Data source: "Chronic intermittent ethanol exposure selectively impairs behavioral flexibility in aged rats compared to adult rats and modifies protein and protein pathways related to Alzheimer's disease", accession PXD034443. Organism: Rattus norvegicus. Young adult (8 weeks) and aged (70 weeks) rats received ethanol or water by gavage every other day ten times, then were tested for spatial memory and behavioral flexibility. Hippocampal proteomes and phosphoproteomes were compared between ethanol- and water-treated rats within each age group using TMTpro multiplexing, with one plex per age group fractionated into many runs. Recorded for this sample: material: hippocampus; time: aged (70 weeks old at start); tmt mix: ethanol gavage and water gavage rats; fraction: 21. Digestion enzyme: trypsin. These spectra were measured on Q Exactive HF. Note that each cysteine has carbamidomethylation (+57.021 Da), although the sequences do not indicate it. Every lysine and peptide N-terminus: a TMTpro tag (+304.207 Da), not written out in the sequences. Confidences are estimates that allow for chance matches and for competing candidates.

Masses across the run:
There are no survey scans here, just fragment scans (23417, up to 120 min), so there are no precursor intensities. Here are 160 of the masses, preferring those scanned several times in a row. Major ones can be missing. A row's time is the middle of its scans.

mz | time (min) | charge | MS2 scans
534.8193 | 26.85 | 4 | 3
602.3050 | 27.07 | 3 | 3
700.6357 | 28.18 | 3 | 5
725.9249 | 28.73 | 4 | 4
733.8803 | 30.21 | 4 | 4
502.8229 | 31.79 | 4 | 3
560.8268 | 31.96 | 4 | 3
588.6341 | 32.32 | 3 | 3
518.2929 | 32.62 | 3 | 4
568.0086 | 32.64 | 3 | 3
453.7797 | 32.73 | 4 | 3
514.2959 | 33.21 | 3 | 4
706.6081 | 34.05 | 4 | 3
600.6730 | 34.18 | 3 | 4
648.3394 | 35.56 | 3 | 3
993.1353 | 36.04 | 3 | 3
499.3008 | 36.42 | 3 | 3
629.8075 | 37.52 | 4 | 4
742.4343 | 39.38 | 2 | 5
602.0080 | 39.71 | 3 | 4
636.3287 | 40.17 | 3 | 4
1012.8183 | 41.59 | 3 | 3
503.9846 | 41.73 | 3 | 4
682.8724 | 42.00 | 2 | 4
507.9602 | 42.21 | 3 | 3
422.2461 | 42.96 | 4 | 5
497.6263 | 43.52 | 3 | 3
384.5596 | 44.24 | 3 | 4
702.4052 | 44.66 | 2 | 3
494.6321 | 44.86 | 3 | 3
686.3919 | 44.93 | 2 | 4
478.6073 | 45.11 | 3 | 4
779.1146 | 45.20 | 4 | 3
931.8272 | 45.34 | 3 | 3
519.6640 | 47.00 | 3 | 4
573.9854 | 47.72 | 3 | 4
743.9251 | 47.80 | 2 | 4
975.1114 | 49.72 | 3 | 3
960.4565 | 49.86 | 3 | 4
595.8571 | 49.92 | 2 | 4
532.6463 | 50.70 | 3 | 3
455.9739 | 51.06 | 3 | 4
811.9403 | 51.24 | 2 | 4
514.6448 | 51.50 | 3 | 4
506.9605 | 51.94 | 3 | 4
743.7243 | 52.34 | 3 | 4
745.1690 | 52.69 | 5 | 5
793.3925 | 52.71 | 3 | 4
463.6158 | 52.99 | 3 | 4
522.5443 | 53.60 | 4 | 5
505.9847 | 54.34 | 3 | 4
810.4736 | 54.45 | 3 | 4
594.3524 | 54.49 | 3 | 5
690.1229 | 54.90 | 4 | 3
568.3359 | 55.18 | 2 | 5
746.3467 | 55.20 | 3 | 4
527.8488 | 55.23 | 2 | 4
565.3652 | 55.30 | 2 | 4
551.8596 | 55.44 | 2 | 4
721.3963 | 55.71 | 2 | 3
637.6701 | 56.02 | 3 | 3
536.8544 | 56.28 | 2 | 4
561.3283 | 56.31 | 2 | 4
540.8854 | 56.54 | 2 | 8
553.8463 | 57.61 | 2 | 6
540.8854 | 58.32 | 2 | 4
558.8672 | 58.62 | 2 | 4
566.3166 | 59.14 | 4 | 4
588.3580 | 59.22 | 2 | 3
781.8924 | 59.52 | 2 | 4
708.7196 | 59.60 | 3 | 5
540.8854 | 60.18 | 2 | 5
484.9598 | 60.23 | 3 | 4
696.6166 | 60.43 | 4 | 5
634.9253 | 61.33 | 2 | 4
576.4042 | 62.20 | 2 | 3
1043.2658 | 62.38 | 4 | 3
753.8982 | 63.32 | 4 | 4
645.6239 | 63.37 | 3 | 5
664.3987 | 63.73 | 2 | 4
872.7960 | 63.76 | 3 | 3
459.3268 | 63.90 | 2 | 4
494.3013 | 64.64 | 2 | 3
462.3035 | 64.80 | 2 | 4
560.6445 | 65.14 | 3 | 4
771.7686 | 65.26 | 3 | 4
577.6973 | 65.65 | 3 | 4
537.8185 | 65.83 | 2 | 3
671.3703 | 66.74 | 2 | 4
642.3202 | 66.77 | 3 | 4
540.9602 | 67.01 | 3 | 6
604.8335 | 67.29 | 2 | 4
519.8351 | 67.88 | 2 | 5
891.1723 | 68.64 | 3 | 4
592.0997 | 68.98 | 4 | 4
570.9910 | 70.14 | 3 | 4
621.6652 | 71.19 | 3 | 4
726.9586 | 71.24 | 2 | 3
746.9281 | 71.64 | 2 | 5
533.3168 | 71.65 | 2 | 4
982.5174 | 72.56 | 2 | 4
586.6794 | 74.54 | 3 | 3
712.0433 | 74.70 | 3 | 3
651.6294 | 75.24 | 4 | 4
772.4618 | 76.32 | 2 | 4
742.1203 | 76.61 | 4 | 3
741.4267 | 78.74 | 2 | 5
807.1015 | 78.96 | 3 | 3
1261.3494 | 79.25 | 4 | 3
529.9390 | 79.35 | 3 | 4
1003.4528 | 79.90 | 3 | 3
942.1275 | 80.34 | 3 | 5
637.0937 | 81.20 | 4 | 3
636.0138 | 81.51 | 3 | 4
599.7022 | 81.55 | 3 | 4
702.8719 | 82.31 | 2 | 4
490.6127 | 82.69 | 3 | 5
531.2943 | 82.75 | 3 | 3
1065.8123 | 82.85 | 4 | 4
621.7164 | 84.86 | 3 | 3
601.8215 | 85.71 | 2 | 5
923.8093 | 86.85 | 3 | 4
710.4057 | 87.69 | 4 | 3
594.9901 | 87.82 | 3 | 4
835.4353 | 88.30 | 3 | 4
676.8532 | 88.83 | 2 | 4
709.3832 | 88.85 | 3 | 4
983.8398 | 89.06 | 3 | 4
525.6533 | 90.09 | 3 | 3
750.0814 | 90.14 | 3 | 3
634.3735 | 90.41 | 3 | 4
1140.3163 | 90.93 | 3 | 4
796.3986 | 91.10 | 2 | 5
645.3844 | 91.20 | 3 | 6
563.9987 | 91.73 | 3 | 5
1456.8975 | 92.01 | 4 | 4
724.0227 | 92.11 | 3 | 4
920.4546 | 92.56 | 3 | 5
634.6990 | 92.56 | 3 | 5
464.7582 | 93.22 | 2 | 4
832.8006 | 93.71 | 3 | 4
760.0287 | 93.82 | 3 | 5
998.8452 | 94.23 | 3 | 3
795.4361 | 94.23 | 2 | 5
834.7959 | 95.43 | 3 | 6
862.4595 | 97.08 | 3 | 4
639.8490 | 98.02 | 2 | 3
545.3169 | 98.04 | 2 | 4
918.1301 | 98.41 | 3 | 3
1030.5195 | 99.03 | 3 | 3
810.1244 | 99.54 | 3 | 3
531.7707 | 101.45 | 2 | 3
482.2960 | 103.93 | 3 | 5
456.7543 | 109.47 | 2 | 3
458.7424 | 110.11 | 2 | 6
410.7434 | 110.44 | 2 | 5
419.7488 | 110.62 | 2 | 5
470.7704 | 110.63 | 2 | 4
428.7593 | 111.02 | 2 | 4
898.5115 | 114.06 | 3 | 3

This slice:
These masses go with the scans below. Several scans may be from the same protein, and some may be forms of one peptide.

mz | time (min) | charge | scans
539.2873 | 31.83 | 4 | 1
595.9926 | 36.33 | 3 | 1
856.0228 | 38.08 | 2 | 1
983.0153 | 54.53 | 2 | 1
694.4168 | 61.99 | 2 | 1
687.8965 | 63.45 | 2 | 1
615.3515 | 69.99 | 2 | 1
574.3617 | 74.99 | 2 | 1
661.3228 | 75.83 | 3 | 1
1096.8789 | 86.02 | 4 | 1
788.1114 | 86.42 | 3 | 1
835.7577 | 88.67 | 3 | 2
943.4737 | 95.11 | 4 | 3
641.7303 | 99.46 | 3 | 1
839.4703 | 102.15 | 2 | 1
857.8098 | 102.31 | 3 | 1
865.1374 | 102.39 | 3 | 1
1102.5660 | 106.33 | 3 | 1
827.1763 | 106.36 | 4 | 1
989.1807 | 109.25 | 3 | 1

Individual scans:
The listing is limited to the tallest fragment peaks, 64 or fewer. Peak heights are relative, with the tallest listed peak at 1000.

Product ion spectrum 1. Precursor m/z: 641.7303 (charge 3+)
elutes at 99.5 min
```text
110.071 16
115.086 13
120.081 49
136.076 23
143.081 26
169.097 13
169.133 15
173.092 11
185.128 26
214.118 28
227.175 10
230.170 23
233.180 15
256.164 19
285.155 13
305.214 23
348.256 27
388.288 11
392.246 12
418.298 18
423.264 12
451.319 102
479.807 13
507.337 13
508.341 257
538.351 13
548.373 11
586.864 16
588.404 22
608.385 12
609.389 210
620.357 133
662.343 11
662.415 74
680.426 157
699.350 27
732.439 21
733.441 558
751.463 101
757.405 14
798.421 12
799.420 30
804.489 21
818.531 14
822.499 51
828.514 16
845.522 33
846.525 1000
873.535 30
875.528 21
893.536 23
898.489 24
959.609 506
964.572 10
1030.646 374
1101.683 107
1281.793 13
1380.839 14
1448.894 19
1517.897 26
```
Match: SLDLLLAAAAATGK (confidence 99%)
Source protein: Mediator of RNA polymerase II transcription subunit 24 (Med24, Q4V8B3)
Annotated peaks:
```text
110.071 16 n/a
115.086 13 internal-AA-28
120.081 49 n/a
136.076 23 n/a
143.081 26 internal-AA
169.097 13 n/a
169.133 15 n/a
173.092 11 internal-AT
185.128 26 internal-LA
214.118 28 internal-AAA
227.175 10 internal-LL
230.170 23 n/a
233.180 15 n/a
256.164 19 internal-LAA
285.155 13 internal-AAAA
305.214 23 whole tag
348.256 27 n/a
388.288 11 n/a
392.246 12 b1
418.298 18 n/a
423.264 12 n/a
451.319 102 y1
479.807 13 n/a
507.337 13 n/a
508.341 257 y2
538.351 13 n/a
548.373 11 n/a
586.864 16 y10-18^2+
588.404 22 n/a
608.385 12 n/a
609.389 210 y3
620.357 133 b3
662.343 11 n/a
662.415 74 y4-18
680.426 157 y4
699.350 27 n/a
732.439 21 n/a
733.441 558 b4
751.463 101 y5
757.405 14 n/a
798.421 12 n/a
799.420 30 n/a
804.489 21 y6-18
818.531 14 a5
822.499 51 y6
828.514 16 b5-18
845.522 33 n/a
846.525 1000 b5
873.535 30 n/a
875.528 21 y7-18
893.536 23 y7
898.489 24 n/a
959.609 506 b6
964.572 10 y8
1030.646 374 b7
1101.683 107 b8
1281.793 13 n/a
1380.839 14 n/a
1448.894 19 n/a
1517.897 26 n/a
```

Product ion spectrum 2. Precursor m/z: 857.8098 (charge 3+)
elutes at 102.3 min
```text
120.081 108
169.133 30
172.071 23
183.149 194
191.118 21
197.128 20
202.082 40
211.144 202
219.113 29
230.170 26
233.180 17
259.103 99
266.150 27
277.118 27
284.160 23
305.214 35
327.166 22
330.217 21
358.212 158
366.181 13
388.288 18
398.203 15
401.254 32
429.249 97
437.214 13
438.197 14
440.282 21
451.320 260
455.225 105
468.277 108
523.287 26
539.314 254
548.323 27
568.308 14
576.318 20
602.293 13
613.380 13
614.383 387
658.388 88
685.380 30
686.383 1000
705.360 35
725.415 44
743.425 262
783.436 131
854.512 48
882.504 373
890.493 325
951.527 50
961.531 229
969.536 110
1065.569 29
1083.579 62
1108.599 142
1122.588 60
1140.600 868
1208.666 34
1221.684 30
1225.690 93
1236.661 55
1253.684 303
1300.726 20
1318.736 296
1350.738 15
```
Match: YAFPVSNGLPLFAFEYK (confidence 99%)
Source protein: Phosphatidylinositol-3,5-bisphosphate 3-phosphatase MTMR2 (Mtmr2, A6JN73)
Annotated peaks:
```text
120.081 108 Imm-F
169.133 30 internal-PV-28
172.071 23 internal-NG
183.149 194 internal-LP-28
191.118 21 internal-AF-28
197.128 20 internal-PV
202.082 40 internal-SN
211.144 202 internal-LP
219.113 29 internal-AF
230.170 26 n/a
233.180 17 n/a
259.103 99 internal-SNG
266.150 27 internal-PVS-18
277.118 27 internal-FE
284.160 23 internal-PVS
305.214 35 whole tag
327.166 22 n/a
330.217 21 n/a
358.212 158 internal-PLF
366.181 13 internal-FAF
388.288 18 n/a
398.203 15 internal-PVSN
401.254 32 n/a
429.249 97 internal-PLFA
437.214 13 n/a
438.197 14 n/a
440.282 21 a1
451.320 260 y1
455.225 105 internal-PVSNG
468.277 108 b1
523.287 26 n/a
539.314 254 b2
548.323 27 n/a
568.308 14 internal-PVSNGL
576.318 20 internal-PLFAF
602.293 13 n/a
613.380 13 n/a
614.383 387 y2
658.388 88 a3
685.380 30 n/a
686.383 1000 b3
705.360 35 internal-PLFAFE
725.415 44 y3-18
743.425 262 y3
783.436 131 b4
854.512 48 a5
882.504 373 b5
890.493 325 y4
951.527 50 b6-18
961.531 229 y5
969.536 110 b6
1065.569 29 b7-18
1083.579 62 b7
1108.599 142 y6
1122.588 60 b8-18
1140.600 868 b8
1208.666 34 n/a
1221.684 30 y7
1225.690 93 a9
1236.661 55 b9-17
1253.684 303 b9
1300.726 20 y8-18
1318.736 296 y8
1350.738 15 b10
```

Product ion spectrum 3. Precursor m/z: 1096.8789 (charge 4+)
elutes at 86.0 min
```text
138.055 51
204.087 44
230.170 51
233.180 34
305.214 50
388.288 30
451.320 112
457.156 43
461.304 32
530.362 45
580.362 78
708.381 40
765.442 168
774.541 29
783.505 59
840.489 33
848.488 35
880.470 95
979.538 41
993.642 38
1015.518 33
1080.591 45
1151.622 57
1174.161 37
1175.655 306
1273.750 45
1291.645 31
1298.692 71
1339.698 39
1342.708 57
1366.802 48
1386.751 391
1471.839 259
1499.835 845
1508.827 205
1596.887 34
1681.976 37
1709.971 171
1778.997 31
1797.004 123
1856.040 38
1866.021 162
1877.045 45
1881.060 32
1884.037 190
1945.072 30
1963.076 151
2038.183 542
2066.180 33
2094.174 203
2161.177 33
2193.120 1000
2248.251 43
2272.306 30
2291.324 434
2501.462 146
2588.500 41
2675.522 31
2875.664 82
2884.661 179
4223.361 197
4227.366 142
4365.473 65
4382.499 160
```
Match: RFSSGATYPNIPLSSPLPGVPKPIFATVDGQEK with an M+1 precursor (confidence 85%); else anything else (confidence 15%)
Source protein: Mitochondrial-processing peptidase subunit alpha (Pmpca, P20069)
Annotated peaks:
```text
138.055 51 n/a
204.087 44 n/a
230.170 51 n/a
233.180 34 n/a
305.214 50 whole tag
388.288 30 n/a
451.320 112 y1
457.156 43 n/a
461.304 32 n/a
530.362 45 n/a
580.362 78 y2
708.381 40 n/a
765.442 168 y4
774.541 29 n/a
783.505 59 internal-PGVPK
840.489 33 n/a
848.488 35 n/a
880.470 95 y5
979.538 41 y6
993.642 38 n/a
1015.518 33 n/a
1080.591 45 y7
1151.622 57 y8
1174.161 37 n/a
1175.655 306 n/a
1273.750 45 n/a
1291.645 31 n/a
1298.692 71 y9
1339.698 39 n/a
1342.708 57 n/a
1366.802 48 n/a
1386.751 391 n/a
1471.839 259 n/a
1499.835 845 n/a
1508.827 205 y11
1596.887 34 n/a
1681.976 37 n/a
1709.971 171 n/a
1778.997 31 n/a
1797.004 123 n/a
1856.040 38 n/a
1866.021 162 n/a
1877.045 45 n/a
1881.060 32 n/a
1884.037 190 n/a
1945.072 30 n/a
1963.076 151 n/a
2038.183 542 y13
2066.180 33 n/a
2094.174 203 n/a
2161.177 33 n/a
2193.120 1000 n/a
2248.251 43 n/a
2272.306 30 n/a
2291.324 434 y16
2501.462 146 y18
2588.500 41 y19
2675.522 31 y20
2875.664 82 n/a
2884.661 179 n/a
4223.361 197 n/a
4227.366 142 n/a
4365.473 65 n/a
4382.499 160 n/a
```

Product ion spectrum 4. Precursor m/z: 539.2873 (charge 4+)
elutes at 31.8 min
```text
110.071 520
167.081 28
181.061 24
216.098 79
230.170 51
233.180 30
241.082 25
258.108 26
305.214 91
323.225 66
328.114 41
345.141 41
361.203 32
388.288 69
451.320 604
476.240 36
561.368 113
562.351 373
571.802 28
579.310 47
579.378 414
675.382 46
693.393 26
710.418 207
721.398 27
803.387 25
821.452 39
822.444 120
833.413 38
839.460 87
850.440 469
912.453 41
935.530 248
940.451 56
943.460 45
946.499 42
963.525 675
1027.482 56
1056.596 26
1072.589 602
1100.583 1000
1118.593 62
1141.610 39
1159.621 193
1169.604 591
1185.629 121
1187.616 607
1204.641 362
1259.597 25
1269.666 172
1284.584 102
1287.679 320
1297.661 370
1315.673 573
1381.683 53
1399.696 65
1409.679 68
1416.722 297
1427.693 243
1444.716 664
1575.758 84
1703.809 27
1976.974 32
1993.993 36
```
Match: RMEELHSQEMQK (confidence 99%)
Source protein: Splicing factor proline and glutamine rich (Sfpq, A0ABZ3NND6)
Annotated peaks:
```text
110.071 520 Imm-H
167.081 28 n/a
181.061 24 n/a
216.098 79 internal-SQ
230.170 51 n/a
233.180 30 n/a
241.082 25 n/a
258.108 26 internal-QE
305.214 91 whole tag
323.225 66 n/a
328.114 41 n/a
345.141 41 internal-SQE
361.203 32 b3^2+
388.288 69 n/a
451.320 604 y1
476.240 36 n/a
561.368 113 y2-18
562.351 373 y2-17
571.802 28 n/a
579.310 47 n/a
579.378 414 y2
675.382 46 n/a
693.393 26 n/a
710.418 207 y3
721.398 27 b3
803.387 25 n/a
821.452 39 y4-18
822.444 120 a4
833.413 38 b4-17
839.460 87 y4
850.440 469 b4
912.453 41 n/a
935.530 248 a5
940.451 56 n/a
943.460 45 n/a
946.499 42 b5-17
963.525 675 b5
1027.482 56 n/a
1056.596 26 n/a
1072.589 602 a6
1100.583 1000 b6
1118.593 62 n/a
1141.610 39 n/a
1159.621 193 a7
1169.604 591 b7-18
1185.629 121 n/a
1187.616 607 b7
1204.641 362 n/a
1259.597 25 n/a
1269.666 172 n/a
1284.584 102 n/a
1287.679 320 y8-17
1297.661 370 b8-18
1315.673 573 b8
1381.683 53 n/a
1399.696 65 n/a
1409.679 68 n/a
1416.722 297 y9-17
1427.693 243 b9-17
1444.716 664 b9
1575.758 84 b10
1703.809 27 b11
1976.974 32 n/a
1993.993 36 n/a
```

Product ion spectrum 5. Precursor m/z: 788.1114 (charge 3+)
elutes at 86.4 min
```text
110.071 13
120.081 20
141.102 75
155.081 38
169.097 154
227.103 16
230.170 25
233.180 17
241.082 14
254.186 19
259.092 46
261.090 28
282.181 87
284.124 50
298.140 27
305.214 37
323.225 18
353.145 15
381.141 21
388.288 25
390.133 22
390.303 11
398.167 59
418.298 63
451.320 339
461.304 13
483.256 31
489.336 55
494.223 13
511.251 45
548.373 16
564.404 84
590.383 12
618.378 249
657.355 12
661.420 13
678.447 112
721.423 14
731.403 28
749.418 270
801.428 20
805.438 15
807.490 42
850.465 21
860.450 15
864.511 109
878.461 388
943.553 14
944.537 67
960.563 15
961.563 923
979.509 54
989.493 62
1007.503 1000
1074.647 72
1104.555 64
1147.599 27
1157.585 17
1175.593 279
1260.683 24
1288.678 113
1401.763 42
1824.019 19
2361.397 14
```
Match: LAEMEEPALLPGENIK (confidence 99%)
Source protein: Phosphatidylinositol-3,5-bisphosphate 3-phosphatase MTMR2 (Mtmr2, A6JN73)
Annotated peaks:
```text
110.071 13 n/a
120.081 20 n/a
141.102 75 internal-PA-28
155.081 38 internal-PG
169.097 154 internal-PA
227.103 16 internal-EP
230.170 25 n/a
233.180 17 n/a
241.082 14 internal-EE-18
254.186 19 n/a
259.092 46 internal-EE
261.090 28 internal-EM
282.181 87 internal-PAL
284.124 50 internal-PGE
298.140 27 internal-EPA
305.214 37 whole tag
323.225 18 n/a
353.145 15 n/a
381.141 21 n/a
388.288 25 n/a
390.133 22 internal-EME
390.303 11 a1
398.167 59 internal-PGEN
418.298 63 b1
451.320 339 y1
461.304 13 n/a
483.256 31 n/a
489.336 55 b2
494.223 13 n/a
511.251 45 internal-PGENI
548.373 16 n/a
564.404 84 y2
590.383 12 a3
618.378 249 b3
657.355 12 n/a
661.420 13 y3-17
678.447 112 y3
721.423 14 a4
731.403 28 b4-18
749.418 270 b4
801.428 20 n/a
805.438 15 n/a
807.490 42 y4
850.465 21 a5
860.450 15 b5-18
864.511 109 y5
878.461 388 b5
943.553 14 y6-18
944.537 67 y6-17
960.563 15 n/a
961.563 923 y6
979.509 54 a6
989.493 62 b6-18
1007.503 1000 b6
1074.647 72 y7
1104.555 64 b7
1147.599 27 a8
1157.585 17 b8-18
1175.593 279 b8
1260.683 24 a9
1288.678 113 b9
1401.763 42 b10
1824.019 19 n/a
2361.397 14 n/a
```

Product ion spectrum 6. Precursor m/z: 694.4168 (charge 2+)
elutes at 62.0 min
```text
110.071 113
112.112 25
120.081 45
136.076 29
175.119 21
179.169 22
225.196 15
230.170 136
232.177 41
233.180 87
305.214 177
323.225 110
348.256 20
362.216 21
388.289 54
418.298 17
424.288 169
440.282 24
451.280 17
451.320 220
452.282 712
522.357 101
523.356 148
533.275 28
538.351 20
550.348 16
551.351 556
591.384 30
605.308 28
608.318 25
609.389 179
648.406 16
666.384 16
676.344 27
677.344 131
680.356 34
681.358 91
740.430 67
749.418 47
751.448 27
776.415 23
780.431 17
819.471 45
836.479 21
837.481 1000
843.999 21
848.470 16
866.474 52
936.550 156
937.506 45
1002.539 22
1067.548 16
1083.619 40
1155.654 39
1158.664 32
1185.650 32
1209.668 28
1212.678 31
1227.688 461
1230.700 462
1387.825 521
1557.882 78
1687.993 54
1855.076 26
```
Match: FVPMSAK (confidence 99%)
Source protein: Serine protease inhibitor A3N (Serpina3n, P09006)
Annotated peaks:
```text
110.071 113 n/a
112.112 25 n/a
120.081 45 Imm-F
136.076 29 n/a
175.119 21 n/a
179.169 22 n/a
225.196 15 n/a
230.170 136 n/a
232.177 41 n/a
233.180 87 n/a
305.214 177 whole tag
323.225 110 n/a
348.256 20 n/a
362.216 21 n/a
388.289 54 n/a
418.298 17 n/a
424.288 169 a1
440.282 24 n/a
451.280 17 n/a
451.320 220 y1
452.282 712 b1
522.357 101 y2
523.356 148 a2
533.275 28 n/a
538.351 20 n/a
550.348 16 n/a
551.351 556 b2
591.384 30 y3-18
605.308 28 n/a
608.318 25 n/a
609.389 179 y3
648.406 16 b3
666.384 16 n/a
676.344 27 n/a
677.344 131 n/a
680.356 34 n/a
681.358 91 n/a
740.430 67 y4
749.418 47 n/a
751.448 27 n/a
776.415 23 n/a
780.431 17 n/a
819.471 45 y5-18
836.479 21 n/a
837.481 1000 y5
843.999 21 n/a
848.470 16 b5-18
866.474 52 b5
936.550 156 y6
937.506 45 b6
1002.539 22 n/a
1067.548 16 n/a
1083.619 40 n/a
1155.654 39 n/a
1158.664 32 n/a
1185.650 32 n/a
1209.668 28 n/a
1212.678 31 n/a
1227.688 461 n/a
1230.700 462 n/a
1387.825 521 precursor
1557.882 78 n/a
1687.993 54 n/a
1855.076 26 n/a
```

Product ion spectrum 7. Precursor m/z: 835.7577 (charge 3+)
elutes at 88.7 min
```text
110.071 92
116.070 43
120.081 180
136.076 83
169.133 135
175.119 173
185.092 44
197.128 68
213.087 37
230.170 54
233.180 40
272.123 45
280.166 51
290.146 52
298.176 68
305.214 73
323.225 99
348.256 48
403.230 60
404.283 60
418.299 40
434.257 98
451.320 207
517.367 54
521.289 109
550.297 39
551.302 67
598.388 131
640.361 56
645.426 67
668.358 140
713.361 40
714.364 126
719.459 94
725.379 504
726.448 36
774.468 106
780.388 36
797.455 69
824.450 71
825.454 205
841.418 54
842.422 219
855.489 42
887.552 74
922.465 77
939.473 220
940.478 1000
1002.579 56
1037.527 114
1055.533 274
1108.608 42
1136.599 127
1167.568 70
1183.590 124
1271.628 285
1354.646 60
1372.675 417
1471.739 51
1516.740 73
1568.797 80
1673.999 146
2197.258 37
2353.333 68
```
Match: ESFGVDPVTSQNVQYFLDR (confidence 99%)
Source protein: [Pyruvate dehydrogenase (acetyl-transferring)] kinase isozyme 1, mitochondrial (Pdk1, Q63065)
Annotated peaks:
```text
110.071 92 n/a
116.070 43 n/a
120.081 180 Imm-F
136.076 83 Imm-Y
169.133 135 n/a
175.119 173 y1
185.092 44 n/a
197.128 68 n/a
213.087 37 n/a
230.170 54 n/a
233.180 40 n/a
272.123 45 internal-GVD
280.166 51 internal-PVT-18
290.146 52 y2
298.176 68 internal-PVT
305.214 73 whole tag
323.225 99 n/a
348.256 48 n/a
403.230 60 y3
404.283 60 n/a
418.299 40 n/a
434.257 98 b1
451.320 207 n/a
517.367 54 n/a
521.289 109 b2
550.297 39 y4
551.302 67 n/a
598.388 131 n/a
640.361 56 a3
645.426 67 n/a
668.358 140 b3
713.361 40 y5
714.364 126 n/a
719.459 94 n/a
725.379 504 b4
726.448 36 n/a
774.468 106 n/a
780.388 36 n/a
797.455 69 n/a
824.450 71 b5
825.454 205 n/a
841.418 54 y6
842.422 219 n/a
855.489 42 n/a
887.552 74 n/a
922.465 77 n/a
939.473 220 b6
940.478 1000 n/a
1002.579 56 n/a
1037.527 114 n/a
1055.533 274 n/a
1108.608 42 n/a
1136.599 127 n/a
1167.568 70 n/a
1183.590 124 n/a
1271.628 285 n/a
1354.646 60 n/a
1372.675 417 n/a
1471.739 51 n/a
1516.740 73 n/a
1568.797 80 n/a
1673.999 146 n/a
2197.258 37 n/a
2353.333 68 n/a
```

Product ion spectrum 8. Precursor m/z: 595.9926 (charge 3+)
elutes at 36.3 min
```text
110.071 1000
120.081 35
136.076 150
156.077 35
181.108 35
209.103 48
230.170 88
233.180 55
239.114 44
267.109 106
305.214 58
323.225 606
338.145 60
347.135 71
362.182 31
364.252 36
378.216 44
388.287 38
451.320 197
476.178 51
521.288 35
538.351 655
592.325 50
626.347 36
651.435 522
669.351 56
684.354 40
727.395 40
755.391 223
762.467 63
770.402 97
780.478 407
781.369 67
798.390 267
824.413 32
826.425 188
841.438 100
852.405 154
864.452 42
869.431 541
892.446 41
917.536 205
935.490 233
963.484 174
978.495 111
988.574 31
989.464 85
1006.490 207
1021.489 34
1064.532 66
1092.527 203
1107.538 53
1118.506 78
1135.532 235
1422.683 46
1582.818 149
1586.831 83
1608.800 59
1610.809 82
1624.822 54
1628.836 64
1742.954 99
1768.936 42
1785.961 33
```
Match: FNSSEHEISK (confidence 65%); else FNSSEHIESK (confidence 10%); else anything else (confidence 25%)
Annotated peaks under the best match:
```text
110.071 1000 Imm-H
120.081 35 Imm-F
136.076 150 n/a
156.077 35 n/a
181.108 35 n/a
209.103 48 n/a
230.170 88 n/a
233.180 55 n/a
239.114 44 internal-EH-28
267.109 106 internal-EH
305.214 58 whole tag
323.225 606 n/a
338.145 60 n/a
347.135 71 n/a
362.182 31 n/a
364.252 36 n/a
378.216 44 n/a
388.287 38 n/a
451.320 197 y1
476.178 51 n/a
521.288 35 n/a
538.351 655 y2
592.325 50 n/a
626.347 36 n/a
651.435 522 y3
669.351 56 n/a
684.354 40 n/a
727.395 40 n/a
755.391 223 n/a
762.467 63 y4-18
770.402 97 n/a
780.478 407 y4
781.369 67 n/a
798.390 267 n/a
824.413 32 n/a
826.425 188 n/a
841.438 100 a5
852.405 154 b5-17
864.452 42 n/a
869.431 541 b5
892.446 41 n/a
917.536 205 y5
935.490 233 n/a
963.484 174 n/a
978.495 111 a6
988.574 31 n/a
989.464 85 b6-17
1006.490 207 b6
1021.489 34 n/a
1064.532 66 n/a
1092.527 203 n/a
1107.538 53 a7
1118.506 78 b7-17
1135.532 235 b7
1422.683 46 n/a
1582.818 149 n/a
1586.831 83 n/a
1608.800 59 n/a
1610.809 82 n/a
1624.822 54 n/a
1628.836 64 n/a
1742.954 99 n/a
1768.936 42 n/a
1785.961 33 precursor
```

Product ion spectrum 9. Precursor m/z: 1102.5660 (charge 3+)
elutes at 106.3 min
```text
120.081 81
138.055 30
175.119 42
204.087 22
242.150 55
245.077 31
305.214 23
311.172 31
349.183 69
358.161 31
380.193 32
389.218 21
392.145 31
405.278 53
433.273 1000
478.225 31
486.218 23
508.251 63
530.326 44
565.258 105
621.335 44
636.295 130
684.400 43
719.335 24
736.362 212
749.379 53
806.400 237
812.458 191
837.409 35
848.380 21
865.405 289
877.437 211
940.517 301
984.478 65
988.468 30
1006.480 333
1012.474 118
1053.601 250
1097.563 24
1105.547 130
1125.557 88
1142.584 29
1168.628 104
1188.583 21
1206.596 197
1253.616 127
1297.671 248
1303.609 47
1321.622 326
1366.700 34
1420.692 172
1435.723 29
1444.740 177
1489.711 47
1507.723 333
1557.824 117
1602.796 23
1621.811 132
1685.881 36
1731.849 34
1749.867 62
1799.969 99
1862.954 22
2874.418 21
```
Match: QPPGQQLDEFLQLSVDTVEAGLASESSR (confidence 99%)
Source protein: MMS19 nucleotide excision repair protein (Mms19, M0R6T4)
Annotated peaks:
```text
120.081 81 Imm-F
138.055 30 n/a
175.119 42 y1
204.087 22 n/a
242.150 55 internal-QL
245.077 31 internal-DE
305.214 23 whole tag
311.172 31 n/a
349.183 69 y3
358.161 31 internal-LDE
380.193 32 internal-PPGQ
389.218 21 internal-FLQ
392.145 31 internal-DEF
405.278 53 a1
433.273 1000 b1
478.225 31 y4
486.218 23 internal-QLDE
508.251 63 internal-PPGQQ
530.326 44 b2
565.258 105 y5
621.335 44 internal-PPGQQL
636.295 130 y6
684.400 43 b4
719.335 24 n/a
736.362 212 n/a
749.379 53 y7
806.400 237 y8
812.458 191 b5
837.409 35 n/a
848.380 21 n/a
865.405 289 n/a
877.437 211 y9
940.517 301 b6
984.478 65 n/a
988.468 30 y10-18
1006.480 333 y10
1012.474 118 n/a
1053.601 250 b7
1097.563 24 n/a
1105.547 130 y11
1125.557 88 n/a
1142.584 29 n/a
1168.628 104 b8
1188.583 21 y12-18
1206.596 197 y12
1253.616 127 n/a
1297.671 248 b9
1303.609 47 y13-18
1321.622 326 y13
1366.700 34 n/a
1420.692 172 y14
1435.723 29 n/a
1444.740 177 b10
1489.711 47 y15-18
1507.723 333 y15
1557.824 117 b11
1602.796 23 y16-18
1621.811 132 n/a
1685.881 36 b12
1731.849 34 y17-17
1749.867 62 n/a
1799.969 99 n/a
1862.954 22 n/a
2874.418 21 n/a
```

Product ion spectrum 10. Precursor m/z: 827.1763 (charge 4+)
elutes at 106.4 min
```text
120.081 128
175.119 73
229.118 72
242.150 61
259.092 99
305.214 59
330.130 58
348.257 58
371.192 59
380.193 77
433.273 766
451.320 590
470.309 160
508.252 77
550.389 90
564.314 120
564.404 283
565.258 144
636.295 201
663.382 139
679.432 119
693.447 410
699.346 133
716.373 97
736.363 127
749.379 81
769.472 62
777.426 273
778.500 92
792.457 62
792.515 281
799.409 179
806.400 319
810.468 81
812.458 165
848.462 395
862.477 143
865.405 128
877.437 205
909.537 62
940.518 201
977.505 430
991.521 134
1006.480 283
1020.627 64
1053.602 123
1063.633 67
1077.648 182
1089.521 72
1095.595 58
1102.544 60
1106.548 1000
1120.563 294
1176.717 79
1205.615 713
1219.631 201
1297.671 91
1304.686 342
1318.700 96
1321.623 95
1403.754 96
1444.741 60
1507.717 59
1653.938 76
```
The same neutral mass as scan 9, in a different charge state and at about the same time. Recurring here: scan 9's y5, y6, y7, y8, y9, y10, y13 and y15.
Match: QPPGQQLDEFLQLSVDTVEAGLASESSR (confidence 99%)
Source protein: MMS19 nucleotide excision repair protein (Mms19, M0R6T4)
Annotated peaks:
```text
120.081 128 Imm-F
175.119 73 y1
229.118 72 n/a
242.150 61 internal-AGL
259.092 99 n/a
305.214 59 whole tag
330.130 58 n/a
348.257 58 n/a
371.192 59 internal-EAGL
380.193 77 internal-PPGQ
433.273 766 b1
451.320 590 n/a
470.309 160 n/a
508.252 77 internal-PPGQQ
550.389 90 n/a
564.314 120 n/a
564.404 283 n/a
565.258 144 y5
636.295 201 y6
663.382 139 n/a
679.432 119 n/a
693.447 410 n/a
699.346 133 n/a
716.373 97 n/a
736.363 127 n/a
749.379 81 y7
769.472 62 n/a
777.426 273 n/a
778.500 92 n/a
792.457 62 n/a
792.515 281 n/a
799.409 179 n/a
806.400 319 y8
810.468 81 n/a
812.458 165 b5
848.462 395 n/a
862.477 143 n/a
865.405 128 n/a
877.437 205 y9
909.537 62 n/a
940.518 201 b6
977.505 430 n/a
991.521 134 n/a
1006.480 283 y10
1020.627 64 n/a
1053.602 123 b7
1063.633 67 n/a
1077.648 182 n/a
1089.521 72 n/a
1095.595 58 n/a
1102.544 60 n/a
1106.548 1000 n/a
1120.563 294 n/a
1176.717 79 n/a
1205.615 713 n/a
1219.631 201 n/a
1297.671 91 b9
1304.686 342 n/a
1318.700 96 n/a
1321.623 95 y13
1403.754 96 n/a
1444.741 60 b10
1507.717 59 y15
1653.938 76 n/a
```
Probably mixed in: MQVNAEEVVVGDLVEIK, 3+, precursor 827.47. Ions: y1 451.32, b2 564.31, y2 564.40, b3 663.38, y3 693.45, b4 777.43, y4 792.52, b5 848.46, b6 977.51, y6 1020.63, y7 1077.65, b7 1106.55, y8 1176.72, b8 1205.62, b9 1304.69, b10 1403.75

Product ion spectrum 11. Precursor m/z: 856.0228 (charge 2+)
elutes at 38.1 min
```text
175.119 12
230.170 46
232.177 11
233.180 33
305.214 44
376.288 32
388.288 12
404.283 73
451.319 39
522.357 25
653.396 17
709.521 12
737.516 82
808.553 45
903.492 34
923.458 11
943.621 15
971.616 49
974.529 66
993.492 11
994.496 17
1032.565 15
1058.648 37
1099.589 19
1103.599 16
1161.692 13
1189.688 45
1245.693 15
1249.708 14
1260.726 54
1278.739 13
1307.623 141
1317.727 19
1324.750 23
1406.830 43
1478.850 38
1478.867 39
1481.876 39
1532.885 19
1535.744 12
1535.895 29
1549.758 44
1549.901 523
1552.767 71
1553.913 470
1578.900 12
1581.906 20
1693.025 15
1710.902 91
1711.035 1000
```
Match: KAYSMAK (confidence 90%)
Source protein: Profilin-2 (Pfn2, Q9EPC6)
Annotated peaks:
```text
175.119 12 n/a
230.170 46 n/a
232.177 11 n/a
233.180 33 n/a
305.214 44 whole tag
376.288 32 n/a
388.288 12 n/a
404.283 73 n/a
451.319 39 y1
522.357 25 y2
653.396 17 y3
709.521 12 a1
737.516 82 b1
808.553 45 b2
903.492 34 y5
923.458 11 n/a
943.621 15 a3
971.616 49 b3
974.529 66 y6
993.492 11 n/a
994.496 17 n/a
1032.565 15 n/a
1058.648 37 b4
1099.589 19 n/a
1103.599 16 n/a
1161.692 13 a5
1189.688 45 b5
1245.693 15 n/a
1249.708 14 n/a
1260.726 54 b6
1278.739 13 n/a
1307.623 141 n/a
1317.727 19 n/a
1324.750 23 n/a
1406.830 43 n/a
1478.850 38 n/a
1478.867 39 n/a
1481.876 39 n/a
1532.885 19 n/a
1535.744 12 n/a
1535.895 29 n/a
1549.758 44 n/a
1549.901 523 n/a
1552.767 71 n/a
1553.913 470 n/a
1578.900 12 n/a
1581.906 20 n/a
1693.025 15 n/a
1710.902 91 n/a
1711.035 1000 precursor
```

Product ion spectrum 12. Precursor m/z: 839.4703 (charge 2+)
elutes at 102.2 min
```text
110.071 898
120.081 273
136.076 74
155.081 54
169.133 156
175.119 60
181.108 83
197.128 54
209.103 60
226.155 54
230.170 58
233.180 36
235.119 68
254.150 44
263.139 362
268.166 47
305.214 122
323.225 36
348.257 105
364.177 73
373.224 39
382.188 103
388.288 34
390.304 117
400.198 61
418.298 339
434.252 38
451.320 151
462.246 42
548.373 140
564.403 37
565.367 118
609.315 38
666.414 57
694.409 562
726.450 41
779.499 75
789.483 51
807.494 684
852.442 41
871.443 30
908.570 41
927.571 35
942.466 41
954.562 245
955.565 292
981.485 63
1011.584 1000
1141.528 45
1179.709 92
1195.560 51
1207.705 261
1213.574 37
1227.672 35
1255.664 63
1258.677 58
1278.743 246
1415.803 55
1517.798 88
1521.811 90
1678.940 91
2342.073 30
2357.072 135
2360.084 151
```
Match: IFEIFGPVAHPF (confidence 99%)
Source protein: H/ACA ribonucleoprotein complex non-core subunit NAF1 (Naf1, Q52KK4)
Annotated peaks:
```text
110.071 898 Imm-H
120.081 273 Imm-F
136.076 74 n/a
155.081 54 internal-GP
169.133 156 internal-PV-28
175.119 60 n/a
181.108 83 internal-AH-28
197.128 54 internal-PV
209.103 60 internal-AH
226.155 54 n/a
230.170 58 n/a
233.180 36 n/a
235.119 68 internal-HP
254.150 44 internal-GPV
263.139 362 y2
268.166 47 internal-PVA
305.214 122 whole tag
323.225 36 n/a
348.257 105 n/a
364.177 73 n/a
373.224 39 n/a
382.188 103 y3-18
388.288 34 n/a
390.304 117 a1
400.198 61 y3
418.298 339 b1
434.252 38 n/a
451.320 151 n/a
462.246 42 n/a
548.373 140 n/a
564.403 37 n/a
565.367 118 b2
609.315 38 n/a
666.414 57 a3
694.409 562 b3
726.450 41 n/a
779.499 75 a4
789.483 51 b4-18
807.494 684 b4
852.442 41 n/a
871.443 30 y8
908.570 41 n/a
927.571 35 n/a
942.466 41 n/a
954.562 245 b5
955.565 292 b5 13C
981.485 63 n/a
1011.584 1000 b6
1141.528 45 n/a
1179.709 92 a8
1195.560 51 n/a
1207.705 261 b8
1213.574 37 n/a
1227.672 35 n/a
1255.664 63 n/a
1258.677 58 n/a
1278.743 246 b9
1415.803 55 b10
1517.798 88 n/a
1521.811 90 n/a
1678.940 91 n/a
2342.073 30 n/a
2357.072 135 n/a
2360.084 151 n/a
```

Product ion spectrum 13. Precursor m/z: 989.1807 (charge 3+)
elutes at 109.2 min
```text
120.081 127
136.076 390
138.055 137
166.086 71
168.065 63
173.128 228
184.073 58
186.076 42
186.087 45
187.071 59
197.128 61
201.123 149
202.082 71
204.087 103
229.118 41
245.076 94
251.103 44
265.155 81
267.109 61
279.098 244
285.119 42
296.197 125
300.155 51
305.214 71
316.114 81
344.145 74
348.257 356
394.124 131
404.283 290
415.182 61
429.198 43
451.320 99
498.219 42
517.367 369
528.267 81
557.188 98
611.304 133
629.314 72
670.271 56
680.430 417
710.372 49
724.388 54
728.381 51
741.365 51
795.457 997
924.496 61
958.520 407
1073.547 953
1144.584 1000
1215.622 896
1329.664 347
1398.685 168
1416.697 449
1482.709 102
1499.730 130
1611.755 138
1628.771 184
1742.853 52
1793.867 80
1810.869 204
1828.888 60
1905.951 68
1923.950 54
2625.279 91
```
Match: VLYDYDAANSTELSLLADEVITVF (confidence 99%)
Source protein: Endophilin-B1 (Sh3glb1, Q6AYE2)
Annotated peaks:
```text
120.081 127 Imm-F
136.076 390 Imm-Y
138.055 137 n/a
166.086 71 y1
168.065 63 n/a
173.128 228 internal-LS-28
184.073 58 internal-NS-18
186.076 42 n/a
186.087 45 internal-AN
187.071 59 internal-DA
197.128 61 n/a
201.123 149 internal-LS
202.082 71 internal-NS
204.087 103 n/a
229.118 41 internal-EV
245.076 94 internal-DE
251.103 44 internal-YD-28
265.155 81 y2
267.109 61 n/a
279.098 244 internal-YD
285.119 42 n/a
296.197 125 n/a
300.155 51 internal-LAD
305.214 71 whole tag
316.114 81 internal-ADE
344.145 74 internal-DEV
348.257 356 n/a
394.124 131 internal-DYD
404.283 290 b1
415.182 61 internal-ADEV
429.198 43 internal-LADE
451.320 99 n/a
498.219 42 n/a
517.367 369 b2
528.267 81 n/a
557.188 98 internal-YDYD
611.304 133 n/a
629.314 72 n/a
670.271 56 n/a
680.430 417 b3
710.372 49 n/a
724.388 54 n/a
728.381 51 n/a
741.365 51 n/a
795.457 997 b4
924.496 61 n/a
958.520 407 b5
1073.547 953 b6
1144.584 1000 b7
1215.622 896 b8
1329.664 347 b9
1398.685 168 b10-18
1416.697 449 b10
1482.709 102 n/a
1499.730 130 b11-18
1611.755 138 n/a
1628.771 184 b12-18
1742.853 52 b13-17
1793.867 80 n/a
1810.869 204 n/a
1828.888 60 b14-18
1905.951 68 n/a
1923.950 54 n/a
2625.279 91 n/a
```

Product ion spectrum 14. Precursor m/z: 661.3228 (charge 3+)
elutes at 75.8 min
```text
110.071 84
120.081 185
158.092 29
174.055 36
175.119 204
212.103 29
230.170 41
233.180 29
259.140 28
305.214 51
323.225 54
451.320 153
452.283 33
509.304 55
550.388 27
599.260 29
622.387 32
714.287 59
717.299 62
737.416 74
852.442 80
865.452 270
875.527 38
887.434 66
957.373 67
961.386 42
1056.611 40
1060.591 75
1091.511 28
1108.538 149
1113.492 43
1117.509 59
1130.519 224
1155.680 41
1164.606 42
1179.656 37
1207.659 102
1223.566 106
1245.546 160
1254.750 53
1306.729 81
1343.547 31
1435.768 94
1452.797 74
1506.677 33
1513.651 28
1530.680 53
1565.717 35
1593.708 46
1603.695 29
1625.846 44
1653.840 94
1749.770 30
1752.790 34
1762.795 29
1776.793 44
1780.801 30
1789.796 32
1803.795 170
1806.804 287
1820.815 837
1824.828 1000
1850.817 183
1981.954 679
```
Match: FGIDDQDFQNSLTR + a sodium ion in place of a proton (+21.982 Da) (site open) (confidence 90%)
Source protein: Phosphatidylinositol 5-phosphate 4-kinase type-2 alpha (Pip4k2a, Q9R0I8)
Annotated peaks:
```text
110.071 84 n/a
120.081 185 Imm-F
158.092 29 y1-17
174.055 36 n/a
175.119 204 y1
212.103 29 n/a
230.170 41 n/a
233.180 29 n/a
259.140 28 y2-17
305.214 51 whole tag
323.225 54 n/a
451.320 153 n/a
452.283 33 b1
509.304 55 b2
550.388 27 n/a
599.260 29 n/a
622.387 32 b3
714.287 59 n/a
717.299 62 n/a
737.416 74 b4
852.442 80 b5
865.452 270 y7
875.527 38 n/a
887.434 66 n/a
957.373 67 n/a
961.386 42 n/a
1056.611 40 n/a
1060.591 75 n/a
1091.511 28 n/a
1108.538 149 n/a
1113.492 43 y9-17
1117.509 59 b7
1130.519 224 y9
1155.680 41 n/a
1164.606 42 n/a
1179.656 37 n/a
1207.659 102 n/a
1223.566 106 n/a
1245.546 160 y10
1254.750 53 n/a
1306.729 81 n/a
1343.547 31 y11-17
1435.768 94 n/a
1452.797 74 n/a
1506.677 33 b10
1513.651 28 y13-17
1530.680 53 y13
1565.717 35 a11
1593.708 46 b11
1603.695 29 n/a
1625.846 44 n/a
1653.840 94 n/a
1749.770 30 n/a
1752.790 34 n/a
1762.795 29 n/a
1776.793 44 n/a
1780.801 30 n/a
1789.796 32 n/a
1803.795 170 n/a
1806.804 287 n/a
1820.815 837 n/a
1824.828 1000 n/a
1850.817 183 n/a
1981.954 679 precursor
```

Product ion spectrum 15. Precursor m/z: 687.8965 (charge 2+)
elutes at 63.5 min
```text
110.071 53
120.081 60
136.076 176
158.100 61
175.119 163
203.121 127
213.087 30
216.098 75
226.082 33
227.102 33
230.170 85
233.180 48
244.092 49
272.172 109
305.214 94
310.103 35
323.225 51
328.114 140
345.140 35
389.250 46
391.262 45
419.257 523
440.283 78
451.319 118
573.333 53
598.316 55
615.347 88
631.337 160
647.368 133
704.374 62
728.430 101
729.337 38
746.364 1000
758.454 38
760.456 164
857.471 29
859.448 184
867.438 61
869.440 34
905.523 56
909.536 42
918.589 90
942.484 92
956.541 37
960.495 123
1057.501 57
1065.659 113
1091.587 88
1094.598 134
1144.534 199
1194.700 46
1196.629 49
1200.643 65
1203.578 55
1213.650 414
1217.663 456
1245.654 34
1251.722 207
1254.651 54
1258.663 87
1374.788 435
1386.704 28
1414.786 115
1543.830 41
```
Match: NVEIPELTR (confidence 80%); else anything else (confidence 20%)
Source protein: MMS19 nucleotide excision repair protein (Mms19, M0R6T4), if the peptide is right
Annotated peaks:
```text
110.071 53 n/a
120.081 60 n/a
136.076 176 n/a
158.100 61 n/a
175.119 163 y1
203.121 127 n/a
213.087 30 n/a
216.098 75 n/a
226.082 33 n/a
227.102 33 n/a
230.170 85 n/a
233.180 48 n/a
244.092 49 n/a
272.172 109 n/a
305.214 94 whole tag
310.103 35 n/a
323.225 51 n/a
328.114 140 n/a
345.140 35 n/a
389.250 46 y3
391.262 45 a1
419.257 523 b1
440.283 78 n/a
451.319 118 n/a
573.333 53 n/a
598.316 55 y5-17
615.347 88 y5
631.337 160 n/a
647.368 133 b3
704.374 62 n/a
728.430 101 y6
729.337 38 n/a
746.364 1000 n/a
758.454 38 n/a
760.456 164 b4
857.471 29 y7
859.448 184 n/a
867.438 61 n/a
869.440 34 n/a
905.523 56 n/a
909.536 42 n/a
918.589 90 n/a
942.484 92 n/a
956.541 37 y8
960.495 123 n/a
1057.501 57 n/a
1065.659 113 n/a
1091.587 88 n/a
1094.598 134 n/a
1144.534 199 n/a
1194.700 46 n/a
1196.629 49 n/a
1200.643 65 n/a
1203.578 55 n/a
1213.650 414 n/a
1217.663 456 n/a
1245.654 34 n/a
1251.722 207 n/a
1254.651 54 n/a
1258.663 87 n/a
1374.788 435 precursor
1386.704 28 n/a
1414.786 115 n/a
1543.830 41 n/a
```

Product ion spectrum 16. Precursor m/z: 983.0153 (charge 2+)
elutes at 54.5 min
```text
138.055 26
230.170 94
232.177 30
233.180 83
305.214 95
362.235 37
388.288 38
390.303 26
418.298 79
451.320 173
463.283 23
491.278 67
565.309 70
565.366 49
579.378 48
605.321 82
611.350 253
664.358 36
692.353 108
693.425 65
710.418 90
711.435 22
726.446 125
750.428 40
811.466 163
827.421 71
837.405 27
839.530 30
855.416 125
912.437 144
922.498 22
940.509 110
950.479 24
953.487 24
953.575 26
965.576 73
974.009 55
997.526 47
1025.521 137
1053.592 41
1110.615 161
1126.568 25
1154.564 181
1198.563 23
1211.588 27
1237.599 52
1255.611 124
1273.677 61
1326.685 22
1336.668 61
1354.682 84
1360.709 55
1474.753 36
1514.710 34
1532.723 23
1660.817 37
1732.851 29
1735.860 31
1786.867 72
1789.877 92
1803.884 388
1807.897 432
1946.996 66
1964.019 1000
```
Match: GENSYGLETVCK (confidence 99%)
Source protein: Phosphatidylinositol-3,5-bisphosphate 3-phosphatase MTMR2 (Mtmr2, A6JN73)
Annotated peaks:
```text
138.055 26 n/a
230.170 94 n/a
232.177 30 n/a
233.180 83 n/a
305.214 95 whole tag
362.235 37 b1
388.288 38 n/a
390.303 26 n/a
418.298 79 n/a
451.320 173 y1
463.283 23 a2
491.278 67 b2
565.309 70 n/a
565.366 49 n/a
579.378 48 n/a
605.321 82 b3
611.350 253 y2
664.358 36 a4
692.353 108 b4
693.425 65 n/a
710.418 90 y3
711.435 22 n/a
726.446 125 n/a
750.428 40 n/a
811.466 163 y4
827.421 71 a5
837.405 27 b5-18
839.530 30 n/a
855.416 125 b5
912.437 144 b6
922.498 22 y5-18
940.509 110 y5
950.479 24 n/a
953.487 24 n/a
953.575 26 n/a
965.576 73 n/a
974.009 55 precursor-18^2+
997.526 47 a7
1025.521 137 b7
1053.592 41 y6
1110.615 161 y7
1126.568 25 a8
1154.564 181 b8
1198.563 23 n/a
1211.588 27 n/a
1237.599 52 b9-18
1255.611 124 b9
1273.677 61 y8
1326.685 22 a10
1336.668 61 b10-18
1354.682 84 b10
1360.709 55 y9
1474.753 36 y10
1514.710 34 b11
1532.723 23 n/a
1660.817 37 n/a
1732.851 29 n/a
1735.860 31 n/a
1786.867 72 n/a
1789.877 92 n/a
1803.884 388 n/a
1807.897 432 n/a
1946.996 66 n/a
1964.019 1000 n/a
```

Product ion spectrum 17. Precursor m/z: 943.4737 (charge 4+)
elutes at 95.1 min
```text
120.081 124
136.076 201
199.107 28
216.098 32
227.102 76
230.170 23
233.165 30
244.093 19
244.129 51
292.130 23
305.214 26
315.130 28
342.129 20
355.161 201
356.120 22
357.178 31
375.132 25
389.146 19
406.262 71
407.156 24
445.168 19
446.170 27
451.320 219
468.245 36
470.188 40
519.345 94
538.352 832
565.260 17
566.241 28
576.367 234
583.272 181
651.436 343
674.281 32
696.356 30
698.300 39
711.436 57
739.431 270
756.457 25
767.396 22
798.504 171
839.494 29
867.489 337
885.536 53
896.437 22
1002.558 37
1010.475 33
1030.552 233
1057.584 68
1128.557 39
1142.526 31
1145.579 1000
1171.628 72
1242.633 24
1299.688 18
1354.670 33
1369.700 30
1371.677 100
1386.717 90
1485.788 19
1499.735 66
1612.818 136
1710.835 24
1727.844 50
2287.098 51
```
Match: TLGYQYDPEQLDLAENMVSQNDGSFISK (confidence 99%)
Source protein: Nectin-1 (Nectin1, A6J3U6)
Annotated peaks:
```text
120.081 124 Imm-F
136.076 201 Imm-Y
199.107 28 internal-PE-28
216.098 32 internal-SQ
227.102 76 internal-PE
230.170 23 n/a
233.165 30 n/a
244.093 19 internal-EN
244.129 51 n/a
292.130 23 internal-YQ
305.214 26 whole tag
315.130 28 internal-AEN
342.129 20 internal-DPE
355.161 201 internal-PEQ
356.120 22 n/a
357.178 31 internal-QLD
375.132 25 internal-ENM
389.146 19 n/a
406.262 71 b1
407.156 24 internal-QYD
445.168 19 internal-SQND
446.170 27 internal-AENM
451.320 219 y1
468.245 36 internal-PEQL
470.188 40 internal-DPEQ
519.345 94 b2
538.352 832 y2
565.260 17 n/a
566.241 28 n/a
576.367 234 b3
583.272 181 internal-PEQLD
651.436 343 y3
674.281 32 n/a
696.356 30 internal-PEQLDL
698.300 39 n/a
711.436 57 a4
739.431 270 b4
756.457 25 n/a
767.396 22 n/a
798.504 171 y4
839.494 29 a5
867.489 337 b5
885.536 53 y5
896.437 22 n/a
1002.558 37 a6
1010.475 33 n/a
1030.552 233 b6
1057.584 68 y7
1128.557 39 b7-17
1142.526 31 n/a
1145.579 1000 b7
1171.628 72 y8
1242.633 24 b8
1299.688 18 y9
1354.670 33 n/a
1369.700 30 y10-17
1371.677 100 b9
1386.717 90 y10
1485.788 19 y11
1499.735 66 b10
1612.818 136 b11
1710.835 24 n/a
1727.844 50 b12
2287.098 51 n/a
```

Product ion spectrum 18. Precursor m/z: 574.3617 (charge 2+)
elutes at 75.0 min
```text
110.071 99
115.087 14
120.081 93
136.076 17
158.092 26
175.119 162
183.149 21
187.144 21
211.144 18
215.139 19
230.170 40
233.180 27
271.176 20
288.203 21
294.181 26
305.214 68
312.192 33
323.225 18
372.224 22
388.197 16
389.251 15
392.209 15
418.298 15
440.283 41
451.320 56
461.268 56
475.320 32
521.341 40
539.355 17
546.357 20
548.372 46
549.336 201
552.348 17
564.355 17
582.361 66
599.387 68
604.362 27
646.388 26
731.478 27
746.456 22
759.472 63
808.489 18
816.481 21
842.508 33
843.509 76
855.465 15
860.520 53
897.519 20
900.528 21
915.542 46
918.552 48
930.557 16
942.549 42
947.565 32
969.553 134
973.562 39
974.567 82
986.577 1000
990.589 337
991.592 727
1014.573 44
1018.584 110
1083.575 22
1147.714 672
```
Match: PFPLTLR (confidence 99%)
Source protein: ER membrane protein complex subunit 3 (Emc3, Q5U2V8)
Annotated peaks:
```text
110.071 99 n/a
115.087 14 n/a
120.081 93 Imm-F
136.076 17 n/a
158.092 26 y1-17
175.119 162 y1
183.149 21 n/a
187.144 21 n/a
211.144 18 n/a
215.139 19 n/a
230.170 40 n/a
233.180 27 n/a
271.176 20 y2-17
288.203 21 y2
294.181 26 n/a
305.214 68 whole tag
312.192 33 n/a
323.225 18 n/a
372.224 22 y3-17
388.197 16 n/a
389.251 15 y3
392.209 15 n/a
418.298 15 n/a
440.283 41 n/a
451.320 56 n/a
461.268 56 n/a
475.320 32 n/a
521.341 40 a2
539.355 17 n/a
546.357 20 n/a
548.372 46 n/a
549.336 201 b2
552.348 17 n/a
564.355 17 n/a
582.361 66 y5-17
599.387 68 y5
604.362 27 n/a
646.388 26 b3
731.478 27 a4
746.456 22 y6
759.472 63 b4
808.489 18 n/a
816.481 21 n/a
842.508 33 b5-18
843.509 76 n/a
855.465 15 n/a
860.520 53 b5
897.519 20 n/a
900.528 21 n/a
915.542 46 n/a
918.552 48 n/a
930.557 16 n/a
942.549 42 n/a
947.565 32 n/a
969.553 134 n/a
973.562 39 n/a
974.567 82 n/a
986.577 1000 n/a
990.589 337 n/a
991.592 727 n/a
1014.573 44 n/a
1018.584 110 n/a
1083.575 22 n/a
1147.714 672 precursor
```

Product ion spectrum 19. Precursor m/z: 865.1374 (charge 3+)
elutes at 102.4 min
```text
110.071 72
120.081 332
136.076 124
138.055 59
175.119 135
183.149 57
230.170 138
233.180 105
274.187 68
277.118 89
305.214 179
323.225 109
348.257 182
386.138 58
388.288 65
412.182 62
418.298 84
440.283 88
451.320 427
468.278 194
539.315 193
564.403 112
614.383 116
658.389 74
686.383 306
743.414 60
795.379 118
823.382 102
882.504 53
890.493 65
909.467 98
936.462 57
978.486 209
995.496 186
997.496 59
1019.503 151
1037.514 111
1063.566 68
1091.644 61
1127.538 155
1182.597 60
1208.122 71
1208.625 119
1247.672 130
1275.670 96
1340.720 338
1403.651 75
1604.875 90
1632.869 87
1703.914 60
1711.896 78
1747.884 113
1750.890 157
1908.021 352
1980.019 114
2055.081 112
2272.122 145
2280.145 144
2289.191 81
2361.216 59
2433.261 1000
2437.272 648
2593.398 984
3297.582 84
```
Match: no reliable match

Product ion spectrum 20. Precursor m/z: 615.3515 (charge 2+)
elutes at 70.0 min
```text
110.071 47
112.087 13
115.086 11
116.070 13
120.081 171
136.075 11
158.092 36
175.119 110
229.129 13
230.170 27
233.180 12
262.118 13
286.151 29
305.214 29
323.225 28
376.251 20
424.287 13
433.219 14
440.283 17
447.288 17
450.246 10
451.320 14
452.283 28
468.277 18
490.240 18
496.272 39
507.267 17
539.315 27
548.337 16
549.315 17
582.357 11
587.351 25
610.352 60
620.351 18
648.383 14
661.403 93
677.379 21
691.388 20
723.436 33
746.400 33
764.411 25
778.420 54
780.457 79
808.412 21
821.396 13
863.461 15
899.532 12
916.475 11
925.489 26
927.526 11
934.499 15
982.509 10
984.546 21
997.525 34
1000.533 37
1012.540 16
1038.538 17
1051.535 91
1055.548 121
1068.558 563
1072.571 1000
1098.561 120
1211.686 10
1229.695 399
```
Match: FSALGFGAR (confidence 99%)
Source protein: Copine-7 (Cpne7, H1UBN0)
Annotated peaks:
```text
110.071 47 n/a
112.087 13 Imm-R-17
115.086 11 n/a
116.070 13 n/a
120.081 171 Imm-F
136.075 11 n/a
158.092 36 y1-17
175.119 110 y1
229.129 13 y2-17
230.170 27 n/a
233.180 12 n/a
262.118 13 internal-GFG
286.151 29 y3-17
305.214 29 whole tag
323.225 28 n/a
376.251 20 n/a
424.287 13 a1
433.219 14 y4-17
440.283 17 n/a
447.288 17 n/a
450.246 10 y4
451.320 14 n/a
452.283 28 b1
468.277 18 n/a
490.240 18 y5-17
496.272 39 n/a
507.267 17 y5
539.315 27 b2
548.337 16 n/a
549.315 17 n/a
582.357 11 a3
587.351 25 n/a
610.352 60 b3
620.351 18 y6
648.383 14 n/a
661.403 93 n/a
677.379 21 n/a
691.388 20 y7
723.436 33 b4
746.400 33 n/a
764.411 25 n/a
778.420 54 y8
780.457 79 b5
808.412 21 n/a
821.396 13 n/a
863.461 15 n/a
899.532 12 a6
916.475 11 n/a
925.489 26 n/a
927.526 11 b6
934.499 15 n/a
982.509 10 n/a
984.546 21 b7
997.525 34 n/a
1000.533 37 n/a
1012.540 16 n/a
1038.538 17 n/a
1051.535 91 n/a
1055.548 121 n/a
1068.558 563 n/a
1072.571 1000 n/a
1098.561 120 n/a
1211.686 10 n/a
1229.695 399 precursor
```

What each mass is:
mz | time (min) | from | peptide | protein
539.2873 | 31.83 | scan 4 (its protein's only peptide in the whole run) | RMEELHSQEMQK | Sfpq (rests on one peptide)
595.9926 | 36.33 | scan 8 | FNSSEHEISK (uncertain) | -
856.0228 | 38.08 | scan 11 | KAYSMAK | Pfn2
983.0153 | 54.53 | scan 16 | GENSYGLETVCK | Mtmr2
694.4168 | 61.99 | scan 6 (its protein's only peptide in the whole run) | FVPMSAK | Serpina3n (rests on one peptide)
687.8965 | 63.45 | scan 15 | NVEIPELTR (uncertain) | Mms19, if the peptide is right
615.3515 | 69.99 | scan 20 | FSALGFGAR | Cpne7
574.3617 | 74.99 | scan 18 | PFPLTLR | Emc3
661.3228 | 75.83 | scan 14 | FGIDDQDFQNSLTR + a sodium ion in place of a proton (+21.982 Da) (site open) | Pip4k2a
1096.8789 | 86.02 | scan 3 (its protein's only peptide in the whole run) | RFSSGATYPNIPLSSPLPGVPKPIFATVDGQEK with an M+1 precursor | Pmpca (rests on one peptide)
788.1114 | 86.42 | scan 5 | LAEMEEPALLPGENIK | Mtmr2
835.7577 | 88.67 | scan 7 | ESFGVDPVTSQNVQYFLDR | Pdk1
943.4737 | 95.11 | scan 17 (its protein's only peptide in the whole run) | TLGYQYDPEQLDLAENMVSQNDGSFISK | Nectin1 (rests on one peptide)
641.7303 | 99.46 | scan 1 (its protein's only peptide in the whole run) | SLDLLLAAAAATGK | Med24 (rests on one peptide)
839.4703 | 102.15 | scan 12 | IFEIFGPVAHPF | Naf1
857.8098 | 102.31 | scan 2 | YAFPVSNGLPLFAFEYK | Mtmr2
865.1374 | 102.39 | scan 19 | unassigned | -
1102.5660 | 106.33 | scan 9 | QPPGQQLDEFLQLSVDTVEAGLASESSR | Mms19
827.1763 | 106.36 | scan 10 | QPPGQQLDEFLQLSVDTVEAGLASESSR | Mms19
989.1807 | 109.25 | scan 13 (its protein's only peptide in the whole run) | VLYDYDAANSTELSLLADEVITVF | Sh3glb1 (rests on one peptide)

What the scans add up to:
- Scans 2, 5 and 16: 3 peptides of Phosphatidylinositol-3,5-bisphosphate 3-phosphatase MTMR2 (Mtmr2, A6JN73). These scans cover residues 70-85, 145-156 and 182-198 of its 643 residues.